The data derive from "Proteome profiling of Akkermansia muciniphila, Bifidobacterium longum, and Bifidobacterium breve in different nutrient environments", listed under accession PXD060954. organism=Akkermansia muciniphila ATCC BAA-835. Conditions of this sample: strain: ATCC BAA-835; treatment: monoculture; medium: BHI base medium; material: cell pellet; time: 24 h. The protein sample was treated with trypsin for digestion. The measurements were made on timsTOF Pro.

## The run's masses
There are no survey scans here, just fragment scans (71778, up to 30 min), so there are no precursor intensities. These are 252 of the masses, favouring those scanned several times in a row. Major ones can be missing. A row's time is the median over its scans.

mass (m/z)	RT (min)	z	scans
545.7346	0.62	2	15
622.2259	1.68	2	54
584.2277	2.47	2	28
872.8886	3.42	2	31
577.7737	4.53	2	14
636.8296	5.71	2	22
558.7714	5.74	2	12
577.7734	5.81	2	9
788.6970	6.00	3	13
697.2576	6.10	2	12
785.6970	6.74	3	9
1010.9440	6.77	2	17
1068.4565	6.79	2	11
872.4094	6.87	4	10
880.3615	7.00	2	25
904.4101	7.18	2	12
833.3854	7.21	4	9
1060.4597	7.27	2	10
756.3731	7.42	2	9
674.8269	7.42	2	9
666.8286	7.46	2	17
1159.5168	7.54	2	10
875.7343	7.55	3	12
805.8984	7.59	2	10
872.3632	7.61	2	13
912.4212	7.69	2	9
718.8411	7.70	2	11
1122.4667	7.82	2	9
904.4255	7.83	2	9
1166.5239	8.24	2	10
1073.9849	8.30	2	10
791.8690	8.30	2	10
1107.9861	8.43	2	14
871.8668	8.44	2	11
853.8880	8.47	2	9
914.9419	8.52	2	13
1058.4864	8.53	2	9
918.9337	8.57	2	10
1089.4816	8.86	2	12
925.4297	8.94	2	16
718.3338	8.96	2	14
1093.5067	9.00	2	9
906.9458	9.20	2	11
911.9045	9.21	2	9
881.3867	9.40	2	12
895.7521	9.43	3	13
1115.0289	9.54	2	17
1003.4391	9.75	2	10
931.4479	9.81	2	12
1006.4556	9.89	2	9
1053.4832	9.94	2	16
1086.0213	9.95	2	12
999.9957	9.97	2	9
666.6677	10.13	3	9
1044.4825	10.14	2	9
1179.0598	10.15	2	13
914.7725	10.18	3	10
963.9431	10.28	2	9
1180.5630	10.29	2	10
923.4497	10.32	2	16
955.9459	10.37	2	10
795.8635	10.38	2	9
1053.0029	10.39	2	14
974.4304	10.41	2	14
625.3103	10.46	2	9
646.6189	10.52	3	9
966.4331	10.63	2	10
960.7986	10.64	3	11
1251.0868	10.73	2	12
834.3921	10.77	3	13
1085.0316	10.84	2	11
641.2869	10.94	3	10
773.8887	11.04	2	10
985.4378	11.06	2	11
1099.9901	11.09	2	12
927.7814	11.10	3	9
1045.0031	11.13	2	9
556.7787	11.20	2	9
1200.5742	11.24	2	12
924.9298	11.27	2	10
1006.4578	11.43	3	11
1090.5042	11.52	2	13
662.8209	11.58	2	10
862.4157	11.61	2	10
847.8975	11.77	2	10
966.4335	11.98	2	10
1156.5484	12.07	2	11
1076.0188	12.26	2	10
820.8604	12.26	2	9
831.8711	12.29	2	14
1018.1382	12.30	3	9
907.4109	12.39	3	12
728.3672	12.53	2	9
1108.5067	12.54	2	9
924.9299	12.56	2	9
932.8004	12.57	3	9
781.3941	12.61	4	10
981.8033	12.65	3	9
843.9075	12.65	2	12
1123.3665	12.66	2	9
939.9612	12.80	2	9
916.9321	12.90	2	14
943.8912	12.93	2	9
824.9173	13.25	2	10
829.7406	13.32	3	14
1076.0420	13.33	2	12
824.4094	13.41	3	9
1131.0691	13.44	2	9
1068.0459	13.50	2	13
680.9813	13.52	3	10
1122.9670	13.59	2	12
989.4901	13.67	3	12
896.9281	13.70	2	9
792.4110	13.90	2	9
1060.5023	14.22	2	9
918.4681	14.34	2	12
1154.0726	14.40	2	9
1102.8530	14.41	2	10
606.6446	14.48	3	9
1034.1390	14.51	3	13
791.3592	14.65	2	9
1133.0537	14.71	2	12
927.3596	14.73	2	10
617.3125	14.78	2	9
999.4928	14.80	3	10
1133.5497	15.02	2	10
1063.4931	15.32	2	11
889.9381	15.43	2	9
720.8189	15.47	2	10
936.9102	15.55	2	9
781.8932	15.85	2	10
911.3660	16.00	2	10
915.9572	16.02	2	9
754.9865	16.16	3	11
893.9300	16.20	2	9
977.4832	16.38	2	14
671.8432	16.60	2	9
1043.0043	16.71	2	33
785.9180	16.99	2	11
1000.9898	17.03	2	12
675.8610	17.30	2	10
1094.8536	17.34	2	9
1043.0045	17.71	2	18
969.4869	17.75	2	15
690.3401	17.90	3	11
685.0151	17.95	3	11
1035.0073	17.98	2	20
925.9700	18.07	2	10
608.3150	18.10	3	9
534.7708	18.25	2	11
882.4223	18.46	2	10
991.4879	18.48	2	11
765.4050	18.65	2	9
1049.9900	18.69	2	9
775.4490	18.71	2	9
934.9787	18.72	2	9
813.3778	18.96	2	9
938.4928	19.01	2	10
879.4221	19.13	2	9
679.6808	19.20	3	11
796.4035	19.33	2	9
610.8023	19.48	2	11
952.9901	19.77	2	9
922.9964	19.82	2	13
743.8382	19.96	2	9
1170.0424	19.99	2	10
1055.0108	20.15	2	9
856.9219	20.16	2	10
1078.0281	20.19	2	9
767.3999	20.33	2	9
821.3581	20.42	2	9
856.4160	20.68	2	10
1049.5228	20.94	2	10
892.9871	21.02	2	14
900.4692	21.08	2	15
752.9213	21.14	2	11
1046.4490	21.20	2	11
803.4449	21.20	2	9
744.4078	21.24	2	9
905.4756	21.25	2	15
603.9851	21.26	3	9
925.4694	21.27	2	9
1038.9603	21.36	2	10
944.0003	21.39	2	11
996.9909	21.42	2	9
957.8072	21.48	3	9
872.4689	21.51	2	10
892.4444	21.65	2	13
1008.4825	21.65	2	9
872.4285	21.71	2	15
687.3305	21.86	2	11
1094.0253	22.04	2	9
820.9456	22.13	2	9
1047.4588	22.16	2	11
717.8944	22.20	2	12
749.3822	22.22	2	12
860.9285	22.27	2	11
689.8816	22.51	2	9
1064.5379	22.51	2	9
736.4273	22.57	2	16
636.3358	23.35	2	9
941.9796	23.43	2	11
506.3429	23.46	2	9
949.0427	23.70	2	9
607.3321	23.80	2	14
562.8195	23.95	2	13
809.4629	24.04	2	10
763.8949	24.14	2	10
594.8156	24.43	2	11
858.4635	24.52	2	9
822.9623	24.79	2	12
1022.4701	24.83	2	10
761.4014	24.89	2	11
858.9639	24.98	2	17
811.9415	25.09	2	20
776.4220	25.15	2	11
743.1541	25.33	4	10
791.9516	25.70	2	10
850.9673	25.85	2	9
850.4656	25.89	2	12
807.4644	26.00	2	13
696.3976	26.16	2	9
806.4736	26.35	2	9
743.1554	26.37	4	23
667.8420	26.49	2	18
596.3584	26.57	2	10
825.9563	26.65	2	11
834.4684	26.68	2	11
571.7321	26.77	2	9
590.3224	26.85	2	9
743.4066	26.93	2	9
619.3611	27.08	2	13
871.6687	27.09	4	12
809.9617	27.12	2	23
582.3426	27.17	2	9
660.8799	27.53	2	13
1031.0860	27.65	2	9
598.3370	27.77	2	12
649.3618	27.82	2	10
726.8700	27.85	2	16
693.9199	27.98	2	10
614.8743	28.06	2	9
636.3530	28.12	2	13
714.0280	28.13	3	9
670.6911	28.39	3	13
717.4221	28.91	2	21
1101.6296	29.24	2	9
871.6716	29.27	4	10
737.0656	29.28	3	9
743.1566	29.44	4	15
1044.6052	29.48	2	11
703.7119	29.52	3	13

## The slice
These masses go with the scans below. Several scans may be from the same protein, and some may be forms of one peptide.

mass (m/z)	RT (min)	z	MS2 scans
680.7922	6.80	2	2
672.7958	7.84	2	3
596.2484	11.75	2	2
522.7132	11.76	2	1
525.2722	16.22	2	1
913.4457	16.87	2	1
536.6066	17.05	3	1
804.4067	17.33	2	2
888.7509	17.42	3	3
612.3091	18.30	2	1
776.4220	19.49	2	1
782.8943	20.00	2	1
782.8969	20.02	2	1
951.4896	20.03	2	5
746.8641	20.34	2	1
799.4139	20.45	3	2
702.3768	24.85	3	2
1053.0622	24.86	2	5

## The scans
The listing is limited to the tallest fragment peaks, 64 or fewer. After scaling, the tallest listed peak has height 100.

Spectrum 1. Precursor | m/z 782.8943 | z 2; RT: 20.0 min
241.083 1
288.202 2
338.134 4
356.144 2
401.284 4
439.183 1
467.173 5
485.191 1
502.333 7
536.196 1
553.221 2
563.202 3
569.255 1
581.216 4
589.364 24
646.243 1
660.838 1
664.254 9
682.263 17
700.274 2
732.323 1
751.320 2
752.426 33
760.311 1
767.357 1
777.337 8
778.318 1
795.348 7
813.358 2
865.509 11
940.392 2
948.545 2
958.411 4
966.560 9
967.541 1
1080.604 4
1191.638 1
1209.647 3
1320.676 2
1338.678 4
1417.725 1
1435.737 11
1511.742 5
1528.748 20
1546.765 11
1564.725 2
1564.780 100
Annotated peaks:
288.202,y2
401.284,y3
502.333,y4
589.364,y5
752.426,y6
865.509,y7
966.560,y8
1080.604,y9
1209.647,y10
1338.678,y11
1435.737,y12
356.144,b3
485.191,b4
700.274,b6
813.358,b7
948.545,y8-H2O
1191.638,y10-H2O
1320.676,y11-H2O
660.838,y11-H2O++
1417.725,y12-H2O
338.134,b3-H2O
467.173,b4-H2O
581.216,b5-H2O
682.263,b6-H2O
795.348,b7-H2O
958.411,b8-H2O
1564.780,precursor
ID: EPEENTLYSTLLR (confidence 99%)

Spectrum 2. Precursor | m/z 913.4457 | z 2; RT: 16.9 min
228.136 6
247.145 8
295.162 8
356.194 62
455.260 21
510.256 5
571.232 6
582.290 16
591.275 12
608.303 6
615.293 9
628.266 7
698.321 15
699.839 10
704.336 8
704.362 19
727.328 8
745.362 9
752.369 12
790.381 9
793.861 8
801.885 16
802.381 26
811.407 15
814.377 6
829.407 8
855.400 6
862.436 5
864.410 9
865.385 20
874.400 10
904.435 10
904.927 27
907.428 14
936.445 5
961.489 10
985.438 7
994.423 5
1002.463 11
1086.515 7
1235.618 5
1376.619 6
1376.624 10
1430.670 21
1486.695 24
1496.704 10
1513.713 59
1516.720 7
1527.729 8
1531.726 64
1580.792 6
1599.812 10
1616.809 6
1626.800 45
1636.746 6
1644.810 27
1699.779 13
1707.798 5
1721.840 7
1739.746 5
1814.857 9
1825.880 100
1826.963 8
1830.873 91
Annotated peaks:
295.162,y2
510.256,y4
865.385,y7
994.423,y8
1235.618,y10
790.381,y13++
247.145,b2
591.275,b5
704.362,b6
961.489,b8
1430.670,b12
1531.726,b13
1644.810,b14
855.400,y14-NH3++
1513.713,b13-H2O
1626.800,b14-H2O
1616.809,a14
904.435,precursor-H2O++
904.927,precursor-NH3++
1825.880,precursor
571.232,internal-PEENT
ID: VFTQDIKEPEENTLY (confidence 99%)

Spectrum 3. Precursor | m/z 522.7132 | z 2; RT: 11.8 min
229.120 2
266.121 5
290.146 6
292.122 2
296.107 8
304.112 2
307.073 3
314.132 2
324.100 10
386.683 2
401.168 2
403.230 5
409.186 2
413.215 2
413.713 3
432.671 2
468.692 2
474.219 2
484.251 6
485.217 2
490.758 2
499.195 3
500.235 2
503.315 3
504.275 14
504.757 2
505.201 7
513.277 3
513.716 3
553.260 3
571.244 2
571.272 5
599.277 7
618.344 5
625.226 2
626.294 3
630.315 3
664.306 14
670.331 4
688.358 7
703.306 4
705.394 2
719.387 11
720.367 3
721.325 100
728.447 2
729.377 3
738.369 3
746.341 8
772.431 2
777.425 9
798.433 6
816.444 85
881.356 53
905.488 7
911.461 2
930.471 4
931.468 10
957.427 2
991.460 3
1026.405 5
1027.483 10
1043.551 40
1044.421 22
Annotated peaks:
290.146,y2
403.230,y3
504.275,y4
664.306,y5
721.325,y6
881.356,y7
324.100,b2
432.671,y7-NH3++
296.107,a2
1044.421,precursor
ID: YC[Carbamidomethyl]GC[Carbamidomethyl]TLDR (confidence 99%)

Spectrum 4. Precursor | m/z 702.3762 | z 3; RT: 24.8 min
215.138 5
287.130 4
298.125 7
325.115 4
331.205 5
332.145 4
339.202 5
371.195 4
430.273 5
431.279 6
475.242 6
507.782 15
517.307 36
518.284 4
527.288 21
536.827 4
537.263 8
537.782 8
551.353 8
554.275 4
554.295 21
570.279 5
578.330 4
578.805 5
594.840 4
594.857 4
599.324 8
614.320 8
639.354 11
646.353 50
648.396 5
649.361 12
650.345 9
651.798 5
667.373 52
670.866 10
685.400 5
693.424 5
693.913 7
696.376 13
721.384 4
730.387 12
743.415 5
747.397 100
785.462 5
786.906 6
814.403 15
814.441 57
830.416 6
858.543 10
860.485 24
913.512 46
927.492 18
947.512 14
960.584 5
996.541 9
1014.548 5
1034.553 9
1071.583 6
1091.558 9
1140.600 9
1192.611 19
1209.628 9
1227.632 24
Annotated peaks:
331.205,y3
430.273,y4
517.307,y5
646.353,y6
747.397,y7
860.485,y8
947.512,y9
1034.553,y10
1091.558,y11
1192.611,y12
554.295,b6
667.373,b7
814.441,b8
913.512,b9
1014.548,b10
1071.583,b11
730.387,y7-NH3
537.782,y11-NH3++
537.263,b6-NH3
649.361,b7-H2O
650.345,b7-NH3
996.541,b10-H2O
1140.600,b12-H2O
1227.632,b13-H2O
696.376,precursor-H2O+++
215.138,internal-LT
339.202,internal-PAVA
ID: TPAVANLFVTGSSLTESVVGR (confidence 99%)

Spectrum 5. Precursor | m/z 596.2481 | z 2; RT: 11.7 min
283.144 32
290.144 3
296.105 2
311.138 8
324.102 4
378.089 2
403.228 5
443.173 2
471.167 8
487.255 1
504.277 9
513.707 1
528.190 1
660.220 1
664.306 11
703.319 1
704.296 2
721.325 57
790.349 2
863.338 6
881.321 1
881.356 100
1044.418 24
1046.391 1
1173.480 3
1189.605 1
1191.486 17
Relative to scan 3, the neutral mass is about 147.07 Da heavier. Recurring here: that scan's y2, y3, y4, y5, y6 and y7. Moved by the same mass: that scan's b2 to 471.167 (b3 here).
Annotated peaks:
290.144,y2
403.228,y3
504.277,y4
664.306,y5
721.325,y6
881.356,y7
1044.418,y8
311.138,b2
471.167,b3
528.190,b4
487.255,y4-NH3
703.319,y6-H2O
704.296,y6-NH3
863.338,y7-H2O
513.707,y8-H2O++
283.144,a2
443.173,a3
1191.486,precursor
296.105,internal-YC[Carbamidomethyl]-CO
324.102,internal-YC[Carbamidomethyl]
378.089,internal-C[Carbamidomethyl]GC[Carbamidomethyl]
ID: FYC[Carbamidomethyl]GC[Carbamidomethyl]TLDR (confidence 99%)

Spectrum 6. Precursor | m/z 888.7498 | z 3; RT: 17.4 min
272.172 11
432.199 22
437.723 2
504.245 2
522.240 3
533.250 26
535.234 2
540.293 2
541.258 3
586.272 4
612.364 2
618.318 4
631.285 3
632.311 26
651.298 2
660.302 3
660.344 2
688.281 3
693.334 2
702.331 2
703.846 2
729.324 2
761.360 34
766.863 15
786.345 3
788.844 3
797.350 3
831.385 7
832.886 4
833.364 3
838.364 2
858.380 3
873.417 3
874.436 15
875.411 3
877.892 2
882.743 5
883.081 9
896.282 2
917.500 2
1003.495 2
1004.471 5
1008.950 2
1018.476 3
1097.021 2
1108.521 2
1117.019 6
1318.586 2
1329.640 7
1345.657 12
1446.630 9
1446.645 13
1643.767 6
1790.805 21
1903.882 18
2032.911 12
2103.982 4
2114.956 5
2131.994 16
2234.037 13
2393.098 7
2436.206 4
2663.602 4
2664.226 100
Annotated peaks:
272.172,y2
432.199,y3
533.250,y4
632.311,y5
761.360,y6
874.436,y7
437.723,y7++
1003.495,y8
631.285,y10++
1318.586,y11
1446.645,y12
797.350,y13++
1097.021,y18++
586.272,b5
702.331,b12++
766.863,b13++
831.385,b14++
1790.805,b15
1903.882,b16
2032.911,b17
2131.994,b18
1117.019,b19++
2393.098,b20
651.298,y11-NH3++
788.844,y13-NH3++
1329.640,b11-NH3
693.334,b12-H2O++
1643.767,b14-H2O
2114.956,b18-NH3
1108.521,b19-NH3++
2103.982,a18
882.743,precursor-H2O+++
883.081,precursor-NH3+++
2664.226,precursor
504.245,internal-DLFQ
ID: TLQENKEDLFQGEEELEVTC[Carbamidomethyl]PR (confidence 99%)

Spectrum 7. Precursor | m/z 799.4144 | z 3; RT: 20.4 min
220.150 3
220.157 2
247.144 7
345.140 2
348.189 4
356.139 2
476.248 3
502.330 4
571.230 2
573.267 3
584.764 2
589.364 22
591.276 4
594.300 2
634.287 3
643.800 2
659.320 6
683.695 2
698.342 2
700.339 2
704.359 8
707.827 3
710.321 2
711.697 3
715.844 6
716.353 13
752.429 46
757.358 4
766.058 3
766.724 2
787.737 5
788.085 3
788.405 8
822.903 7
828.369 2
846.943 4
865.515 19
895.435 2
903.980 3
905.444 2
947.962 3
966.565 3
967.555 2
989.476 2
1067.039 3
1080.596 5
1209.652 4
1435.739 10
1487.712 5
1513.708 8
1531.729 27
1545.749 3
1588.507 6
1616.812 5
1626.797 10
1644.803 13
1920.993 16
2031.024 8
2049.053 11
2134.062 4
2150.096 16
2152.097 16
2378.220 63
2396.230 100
Against scan 2, the neutral mass is about 570.34 Da heavier. The peaks in common include that scan's b2, b5, b6, b13 and b14. Shifted by that mass: that scan's y2 to 865.515 (y7 here), y4 to 1080.596 (y9 here), y7 to 1435.739 (y12 here).
Annotated peaks:
502.330,y4
589.364,y5
752.429,y6
865.515,y7
966.565,y8
1080.596,y9
1209.652,y10
1435.739,y12
846.943,y14++
1920.993,y16
2049.053,y17
2150.096,y18
247.144,b2
348.189,b3
476.248,b4
591.276,b5
704.359,b6
594.300,b10++
715.844,b12++
1531.729,b13
1644.803,b14
822.903,b14++
947.962,b16++
2031.024,y17-H2O
1067.039,y18-NH3++
573.267,b5-H2O
1513.708,b13-H2O
757.358,b13-H2O++
1626.797,b14-H2O
895.435,b15-H2O++
989.476,b17-H2O++
1616.812,a14
2396.230,precursor
345.140,internal-TQD
ID: VFTQDIKEPEENTLYSTLLR (confidence 99%)

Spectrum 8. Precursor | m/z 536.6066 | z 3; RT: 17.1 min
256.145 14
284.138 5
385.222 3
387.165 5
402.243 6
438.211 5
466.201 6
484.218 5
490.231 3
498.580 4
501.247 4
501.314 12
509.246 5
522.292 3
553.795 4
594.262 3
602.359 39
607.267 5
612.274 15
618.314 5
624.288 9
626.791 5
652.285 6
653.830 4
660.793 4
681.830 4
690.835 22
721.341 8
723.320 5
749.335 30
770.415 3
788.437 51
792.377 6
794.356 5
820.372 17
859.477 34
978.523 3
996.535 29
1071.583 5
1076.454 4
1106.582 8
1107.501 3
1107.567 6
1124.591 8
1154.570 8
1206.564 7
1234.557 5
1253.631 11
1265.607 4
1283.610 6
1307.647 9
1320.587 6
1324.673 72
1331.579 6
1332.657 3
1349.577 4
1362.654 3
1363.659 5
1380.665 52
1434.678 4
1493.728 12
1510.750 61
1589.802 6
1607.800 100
Annotated peaks:
402.243,y3
501.314,y4
602.359,y5
788.437,y6
859.477,y7
996.535,y8
1124.591,y9
1253.631,y10
1324.673,y11
1510.750,y12
284.138,b2
484.218,b4
612.274,b5
749.335,b6
820.372,b7
1107.501,b9
1206.564,b10
385.222,y3-NH3
978.523,y8-H2O
1106.582,y9-H2O
1107.567,y9-NH3
553.795,y9-H2O++
618.314,y10-H2O++
1307.647,y11-NH3
653.830,y11-H2O++
1493.728,y12-NH3
466.201,b4-H2O
594.262,b5-H2O
256.145,a2
721.341,a6
792.377,a7
1607.800,precursor
387.165,internal-WAE
501.247,internal-WTVN
ID: PWAEQHAWTVNLR (confidence 99%)

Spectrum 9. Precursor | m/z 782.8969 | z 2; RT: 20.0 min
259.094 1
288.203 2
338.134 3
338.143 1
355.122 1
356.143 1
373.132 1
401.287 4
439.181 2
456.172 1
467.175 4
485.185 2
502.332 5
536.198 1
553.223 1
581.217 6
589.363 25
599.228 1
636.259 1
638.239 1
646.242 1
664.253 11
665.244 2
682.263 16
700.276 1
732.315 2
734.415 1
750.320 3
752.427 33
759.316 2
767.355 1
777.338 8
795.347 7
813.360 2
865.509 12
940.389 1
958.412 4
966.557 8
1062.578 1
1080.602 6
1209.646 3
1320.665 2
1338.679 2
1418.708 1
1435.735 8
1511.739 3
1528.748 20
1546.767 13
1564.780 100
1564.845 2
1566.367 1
The same precursor as scan 1 and at about the same time. Shared peaks include scan 1's y5, y6, y7, y8, y9, y10, y11 and y12.
Annotated peaks:
288.203,y2
401.287,y3
502.332,y4
589.363,y5
752.427,y6
865.509,y7
966.557,y8
1080.602,y9
1209.646,y10
1338.679,y11
1435.735,y12
356.143,b3
485.185,b4
599.228,b5
700.276,b6
813.360,b7
734.415,y6-H2O
1320.665,y11-H2O
1418.708,y12-NH3
338.134,b3-H2O
467.175,b4-H2O
581.217,b5-H2O
682.263,b6-H2O
795.347,b7-H2O
958.412,b8-H2O
1564.780,precursor
355.122,internal-EEN-H2O
373.132,internal-EEN
ID: EPEENTLYSTLLR (confidence 99%)

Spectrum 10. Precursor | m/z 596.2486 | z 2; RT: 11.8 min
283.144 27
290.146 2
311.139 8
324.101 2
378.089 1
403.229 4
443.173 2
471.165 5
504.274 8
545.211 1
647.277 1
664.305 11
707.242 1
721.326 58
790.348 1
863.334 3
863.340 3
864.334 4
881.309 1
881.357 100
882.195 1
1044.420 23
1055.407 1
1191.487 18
The same precursor as scan 5 and at about the same time. Shared peaks include that scan's b3, y2, y3, y4, y5, y6, y7 and y8.
Annotated peaks:
290.146,y2
403.229,y3
504.274,y4
664.305,y5
721.326,y6
881.357,y7
1044.420,y8
311.139,b2
471.165,b3
647.277,y5-NH3
863.340,y7-H2O
864.334,y7-NH3
283.144,a2
443.173,a3
1191.487,precursor
324.101,internal-YC[Carbamidomethyl]
378.089,internal-C[Carbamidomethyl]GC[Carbamidomethyl]
ID: FYC[Carbamidomethyl]GC[Carbamidomethyl]TLDR (confidence 99%)

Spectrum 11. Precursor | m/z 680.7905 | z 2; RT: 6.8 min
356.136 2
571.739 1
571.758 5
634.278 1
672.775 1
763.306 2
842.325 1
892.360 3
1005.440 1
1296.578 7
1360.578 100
Annotated peaks:
634.278,y5
763.306,y6
892.360,y7
1005.440,y8
571.758,y9++
356.136,b3
842.325,b7
1360.578,precursor
ID: M[Oxidation]AHLEEDENTR (confidence 90%)

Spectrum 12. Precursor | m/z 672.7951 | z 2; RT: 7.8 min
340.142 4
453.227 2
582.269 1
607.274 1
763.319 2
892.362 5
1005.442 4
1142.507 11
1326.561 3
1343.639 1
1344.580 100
Relative to scan 11, this peptide measures about 15.99 Da lighter. Recurring here: scan 11's y6, y7 and y8. Shifted by that mass: scan 11's b3 to 340.142.
Annotated peaks:
763.319,y6
892.362,y7
1005.442,y8
1142.507,y9
607.274,y10++
340.142,b3
453.227,b4
582.269,b5
1344.580,precursor
ID: MAHLEEDENTR (confidence 99%)

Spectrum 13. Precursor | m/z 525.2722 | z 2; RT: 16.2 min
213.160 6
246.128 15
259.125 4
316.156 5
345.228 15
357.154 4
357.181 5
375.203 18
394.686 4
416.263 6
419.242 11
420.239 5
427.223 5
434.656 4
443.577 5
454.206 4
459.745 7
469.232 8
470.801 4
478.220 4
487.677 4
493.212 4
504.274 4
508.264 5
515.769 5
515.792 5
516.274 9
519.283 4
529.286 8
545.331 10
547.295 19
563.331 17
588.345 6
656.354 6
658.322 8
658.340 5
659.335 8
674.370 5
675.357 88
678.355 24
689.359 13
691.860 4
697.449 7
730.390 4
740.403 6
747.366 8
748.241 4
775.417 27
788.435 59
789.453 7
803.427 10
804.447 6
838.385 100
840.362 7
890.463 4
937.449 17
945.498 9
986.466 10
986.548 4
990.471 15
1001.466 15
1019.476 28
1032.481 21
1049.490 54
Annotated peaks: no ion series assigned
ID: no confident match

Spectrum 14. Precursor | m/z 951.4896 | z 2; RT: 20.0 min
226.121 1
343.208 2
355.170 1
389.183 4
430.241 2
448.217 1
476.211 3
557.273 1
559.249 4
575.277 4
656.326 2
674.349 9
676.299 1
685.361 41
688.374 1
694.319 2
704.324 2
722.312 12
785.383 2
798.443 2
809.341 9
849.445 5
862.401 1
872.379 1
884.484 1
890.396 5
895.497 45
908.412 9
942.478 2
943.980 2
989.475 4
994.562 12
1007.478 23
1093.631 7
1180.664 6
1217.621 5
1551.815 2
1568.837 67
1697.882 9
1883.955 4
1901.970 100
Annotated peaks:
343.208,y3
430.241,y4
685.361,y7
798.443,y8
895.497,y9
994.562,y10
1093.631,y11
1180.664,y12
1568.837,y15
1697.882,y16
849.445,y16++
559.249,b5
722.312,b6
809.341,b7
908.412,b8
1007.478,b9
1217.621,b11
1551.815,y15-NH3
890.396,b8-H2O
989.475,b9-H2O
694.319,a6
942.478,precursor-H2O++
1901.970,precursor
389.183,internal-PQY
476.211,internal-PQYS
575.277,internal-PQYSV
674.349,internal-PQYSVV
ID: GFEPQYSVVPIPGTSPAR (confidence 99%)

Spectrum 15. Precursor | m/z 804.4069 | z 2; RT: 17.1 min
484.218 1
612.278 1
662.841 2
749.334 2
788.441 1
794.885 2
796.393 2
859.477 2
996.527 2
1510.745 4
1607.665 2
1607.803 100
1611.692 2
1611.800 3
The same neutral mass as scan 8, in a different charge state and at about the same time. The peaks in common include that scan's b4, b5, b6, y6, y7, y8 and y12.
Annotated peaks:
788.441,y6
859.477,y7
996.527,y8
662.841,y11++
1510.745,y12
484.218,b4
612.278,b5
749.334,b6
1607.803,precursor
ID: PWAEQHAWTVNLR (confidence 90%)

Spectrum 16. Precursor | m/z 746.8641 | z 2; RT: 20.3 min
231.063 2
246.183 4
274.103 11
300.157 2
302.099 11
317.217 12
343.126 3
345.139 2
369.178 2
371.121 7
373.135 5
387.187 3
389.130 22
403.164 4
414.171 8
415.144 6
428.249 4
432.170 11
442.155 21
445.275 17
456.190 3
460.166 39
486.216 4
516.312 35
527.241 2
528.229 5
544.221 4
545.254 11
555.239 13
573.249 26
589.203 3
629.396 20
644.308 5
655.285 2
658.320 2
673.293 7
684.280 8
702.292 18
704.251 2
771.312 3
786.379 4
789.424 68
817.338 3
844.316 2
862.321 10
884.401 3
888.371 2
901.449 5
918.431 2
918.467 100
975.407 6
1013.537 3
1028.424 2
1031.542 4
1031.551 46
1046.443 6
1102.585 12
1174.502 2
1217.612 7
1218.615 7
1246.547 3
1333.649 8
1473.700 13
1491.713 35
Annotated peaks: no ion series assigned
ID: no reliable match
Seems to contain ions of: SADDALEC[Carbamidomethyl]IAQAVK, 2+, precursor 745.86. Ions: y2 246.183, b3 274.103, y3 317.217, b4 389.130, y4 445.275, b5 460.166, y5 516.312, b6 573.249, y6 629.396, b7 702.292, y7 789.424, b8 862.321, y8 918.467, b9 975.407, y9 1031.551, b10 1046.443, y10 1102.585, b11 1174.502, y11 1217.612

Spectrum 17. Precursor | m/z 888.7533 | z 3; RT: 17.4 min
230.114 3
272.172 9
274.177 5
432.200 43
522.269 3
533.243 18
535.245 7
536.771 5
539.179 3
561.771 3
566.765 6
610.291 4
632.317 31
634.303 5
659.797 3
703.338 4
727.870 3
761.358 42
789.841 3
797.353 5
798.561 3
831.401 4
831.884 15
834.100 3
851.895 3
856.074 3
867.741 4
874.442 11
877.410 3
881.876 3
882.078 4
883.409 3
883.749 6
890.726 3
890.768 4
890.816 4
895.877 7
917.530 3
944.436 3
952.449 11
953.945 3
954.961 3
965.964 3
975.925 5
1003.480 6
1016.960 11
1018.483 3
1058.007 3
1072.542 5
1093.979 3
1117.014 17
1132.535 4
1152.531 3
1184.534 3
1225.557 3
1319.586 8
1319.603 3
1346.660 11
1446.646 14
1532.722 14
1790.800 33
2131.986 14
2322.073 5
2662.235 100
The same precursor as scan 6 and at about the same time. The peaks in common include scan 6's y3, y4, y5, y6, y7, y8, y12 and y13++.
Annotated peaks:
272.172,y2
432.200,y3
533.243,y4
632.317,y5
761.358,y6
874.442,y7
1003.480,y8
1132.535,y9
566.765,y9++
659.797,y11++
1446.646,y12
797.353,y13++
975.925,y16++
2322.073,y19
1225.557,y20++
1346.660,b11
1532.722,b13
831.401,b14++
1790.800,b15
952.449,b16++
1016.960,b17++
2131.986,b18
1117.014,b19++
1152.531,y19-H2O++
1058.007,b18-NH3++
ID: TLQENKEDLFQGEEELEVTC[Carbamidomethyl]PR (confidence 99%)

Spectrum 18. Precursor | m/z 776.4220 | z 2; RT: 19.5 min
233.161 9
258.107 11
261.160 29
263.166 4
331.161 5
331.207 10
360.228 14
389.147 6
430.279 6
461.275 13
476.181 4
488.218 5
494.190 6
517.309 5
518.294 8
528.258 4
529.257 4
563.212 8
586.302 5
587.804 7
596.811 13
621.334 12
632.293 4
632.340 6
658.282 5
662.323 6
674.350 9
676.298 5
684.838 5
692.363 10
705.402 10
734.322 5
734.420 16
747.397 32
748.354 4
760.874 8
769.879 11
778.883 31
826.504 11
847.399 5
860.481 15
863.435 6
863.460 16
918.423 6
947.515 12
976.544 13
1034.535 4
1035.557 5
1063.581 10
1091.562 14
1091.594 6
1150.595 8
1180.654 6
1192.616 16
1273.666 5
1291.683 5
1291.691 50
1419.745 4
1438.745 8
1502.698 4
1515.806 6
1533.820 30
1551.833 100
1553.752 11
Relative to scan 4, this peptide measures about 553.28 Da lighter. Recurring here: scan 4's y4, y5, y7, y8, y9, y10, y11 and y12. Shifted by that mass: scan 4's b8 to 261.160 (b2 here), b9 to 360.228 (b3 here), b10 to 461.275 (b4 here), b11 to 518.294 (b5 here).
Annotated peaks:
331.207,y3
430.279,y4
517.309,y5
747.397,y7
860.481,y8
947.515,y9
1034.535,y10
1091.562,y11
1192.616,y12
596.811,y12++
1291.683,y13
1438.745,y14
261.160,b2
360.228,b3
461.275,b4
518.294,b5
692.363,b7
587.804,y12-H2O++
1273.666,y13-H2O
674.350,b7-H2O
233.161,a2
1551.833,precursor
ID: LFVTGSSLTESVVGR (confidence 99%)

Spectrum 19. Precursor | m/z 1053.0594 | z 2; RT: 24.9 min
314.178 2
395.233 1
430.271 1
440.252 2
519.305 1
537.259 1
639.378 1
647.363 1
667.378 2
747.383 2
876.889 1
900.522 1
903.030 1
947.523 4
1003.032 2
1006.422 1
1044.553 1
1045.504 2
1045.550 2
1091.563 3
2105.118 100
The same neutral mass as scan 4, in a different charge state and at about the same time. Shared peaks include scan 4's b7, y4, y9 and y11.
Annotated peaks:
430.271,y4
947.523,y9
1091.563,y11
440.252,b5
667.378,b7
314.178,y3-NH3
537.259,b6-NH3
1044.553,precursor-NH3++
2105.118,precursor
ID: TPAVANLFVTGSSLTESVVGR (confidence 90%)

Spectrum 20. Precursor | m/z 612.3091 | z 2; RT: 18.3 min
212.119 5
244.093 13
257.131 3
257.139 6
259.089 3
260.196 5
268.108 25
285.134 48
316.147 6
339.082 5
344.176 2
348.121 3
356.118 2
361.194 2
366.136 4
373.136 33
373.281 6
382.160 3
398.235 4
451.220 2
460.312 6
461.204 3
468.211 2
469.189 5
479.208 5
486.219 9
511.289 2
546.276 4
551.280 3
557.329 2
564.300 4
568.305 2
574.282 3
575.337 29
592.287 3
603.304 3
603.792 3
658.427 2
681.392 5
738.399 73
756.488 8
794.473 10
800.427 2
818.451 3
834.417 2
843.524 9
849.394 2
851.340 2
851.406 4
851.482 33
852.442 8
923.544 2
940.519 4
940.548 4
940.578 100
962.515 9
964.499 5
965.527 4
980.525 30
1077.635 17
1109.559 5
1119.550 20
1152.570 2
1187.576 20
Annotated peaks:
260.196,y2
373.281,y3
460.312,y4
575.337,y5
738.399,y6
851.482,y7
980.525,y8
1109.559,y9
244.093,b2
373.136,b3
486.219,b4
851.340,b7
557.329,y5-H2O
361.194,y6-NH3++
962.515,y8-H2O
546.276,y9-H2O++
468.211,b4-H2O
469.189,b4-NH3
603.304,precursor-H2O++
603.792,precursor-NH3++
ID: NEELYDSLLK (confidence 99%)

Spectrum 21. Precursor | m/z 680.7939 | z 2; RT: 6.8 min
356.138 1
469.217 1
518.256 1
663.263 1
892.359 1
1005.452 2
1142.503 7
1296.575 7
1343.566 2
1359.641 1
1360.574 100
Same precursor as scan 11 and at about the same time. The peaks in common include scan 11's b3, y7 and y8.
Annotated peaks:
892.359,y7
1005.452,y8
1142.503,y9
356.138,b3
469.217,b4
1360.574,precursor
ID: M[Oxidation]AHLEEDENTR (confidence 90%)

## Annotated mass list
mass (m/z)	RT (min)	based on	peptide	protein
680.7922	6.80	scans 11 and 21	M[Oxidation]AHLEEDENTR	Disulfide bond chaperones of the HSP33 family-like protein (B2UQW6)
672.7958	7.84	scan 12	MAHLEEDENTR	Disulfide bond chaperones of the HSP33 family-like protein (B2UQW6)
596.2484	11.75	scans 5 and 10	FYC[Carbamidomethyl]GC[Carbamidomethyl]TLDR	Disulfide bond chaperones of the HSP33 family-like protein (B2UQW6)
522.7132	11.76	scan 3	YC[Carbamidomethyl]GC[Carbamidomethyl]TLDR	Disulfide bond chaperones of the HSP33 family-like protein (B2UQW6)
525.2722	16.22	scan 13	unknown	-
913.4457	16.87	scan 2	VFTQDIKEPEENTLY	Disulfide bond chaperones of the HSP33 family-like protein (B2UQW6)
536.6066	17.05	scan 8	PWAEQHAWTVNLR	Disulfide bond chaperones of the HSP33 family-like protein (B2UQW6)
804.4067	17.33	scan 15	PWAEQHAWTVNLR	Disulfide bond chaperones of the HSP33 family-like protein (B2UQW6)
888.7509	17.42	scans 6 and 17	TLQENKEDLFQGEEELEVTC[Carbamidomethyl]PR	Disulfide bond chaperones of the HSP33 family-like protein (B2UQW6)
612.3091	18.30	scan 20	NEELYDSLLK	Disulfide bond chaperones of the HSP33 family-like protein (B2UQW6)
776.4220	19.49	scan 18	LFVTGSSLTESVVGR	Disulfide bond chaperones of the HSP33 family-like protein (B2UQW6)
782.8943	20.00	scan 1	EPEENTLYSTLLR	Disulfide bond chaperones of the HSP33 family-like protein (B2UQW6)
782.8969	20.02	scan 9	EPEENTLYSTLLR	Disulfide bond chaperones of the HSP33 family-like protein (B2UQW6)
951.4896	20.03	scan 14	GFEPQYSVVPIPGTSPAR	Disulfide bond chaperones of the HSP33 family-like protein (B2UQW6)
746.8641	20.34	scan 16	unknown	-
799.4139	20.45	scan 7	VFTQDIKEPEENTLYSTLLR	Disulfide bond chaperones of the HSP33 family-like protein (B2UQW6)
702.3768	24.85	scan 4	TPAVANLFVTGSSLTESVVGR	Disulfide bond chaperones of the HSP33 family-like protein (B2UQW6)
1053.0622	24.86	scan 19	TPAVANLFVTGSSLTESVVGR	Disulfide bond chaperones of the HSP33 family-like protein (B2UQW6)

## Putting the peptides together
- Scans 1, 2, 3, 4, 5, 6, 7, 8, 9, 10, 11, 12, 14, 15, 17, 18, 19, 20 and 21: 12 peptides of Disulfide bond chaperones of the HSP33 family-like protein (Amuc_1025, B2UQW6). These scans cover residues 47-56, 70-123, 125-142, 188-198, 207-215 and 222-243 of its 257 residues.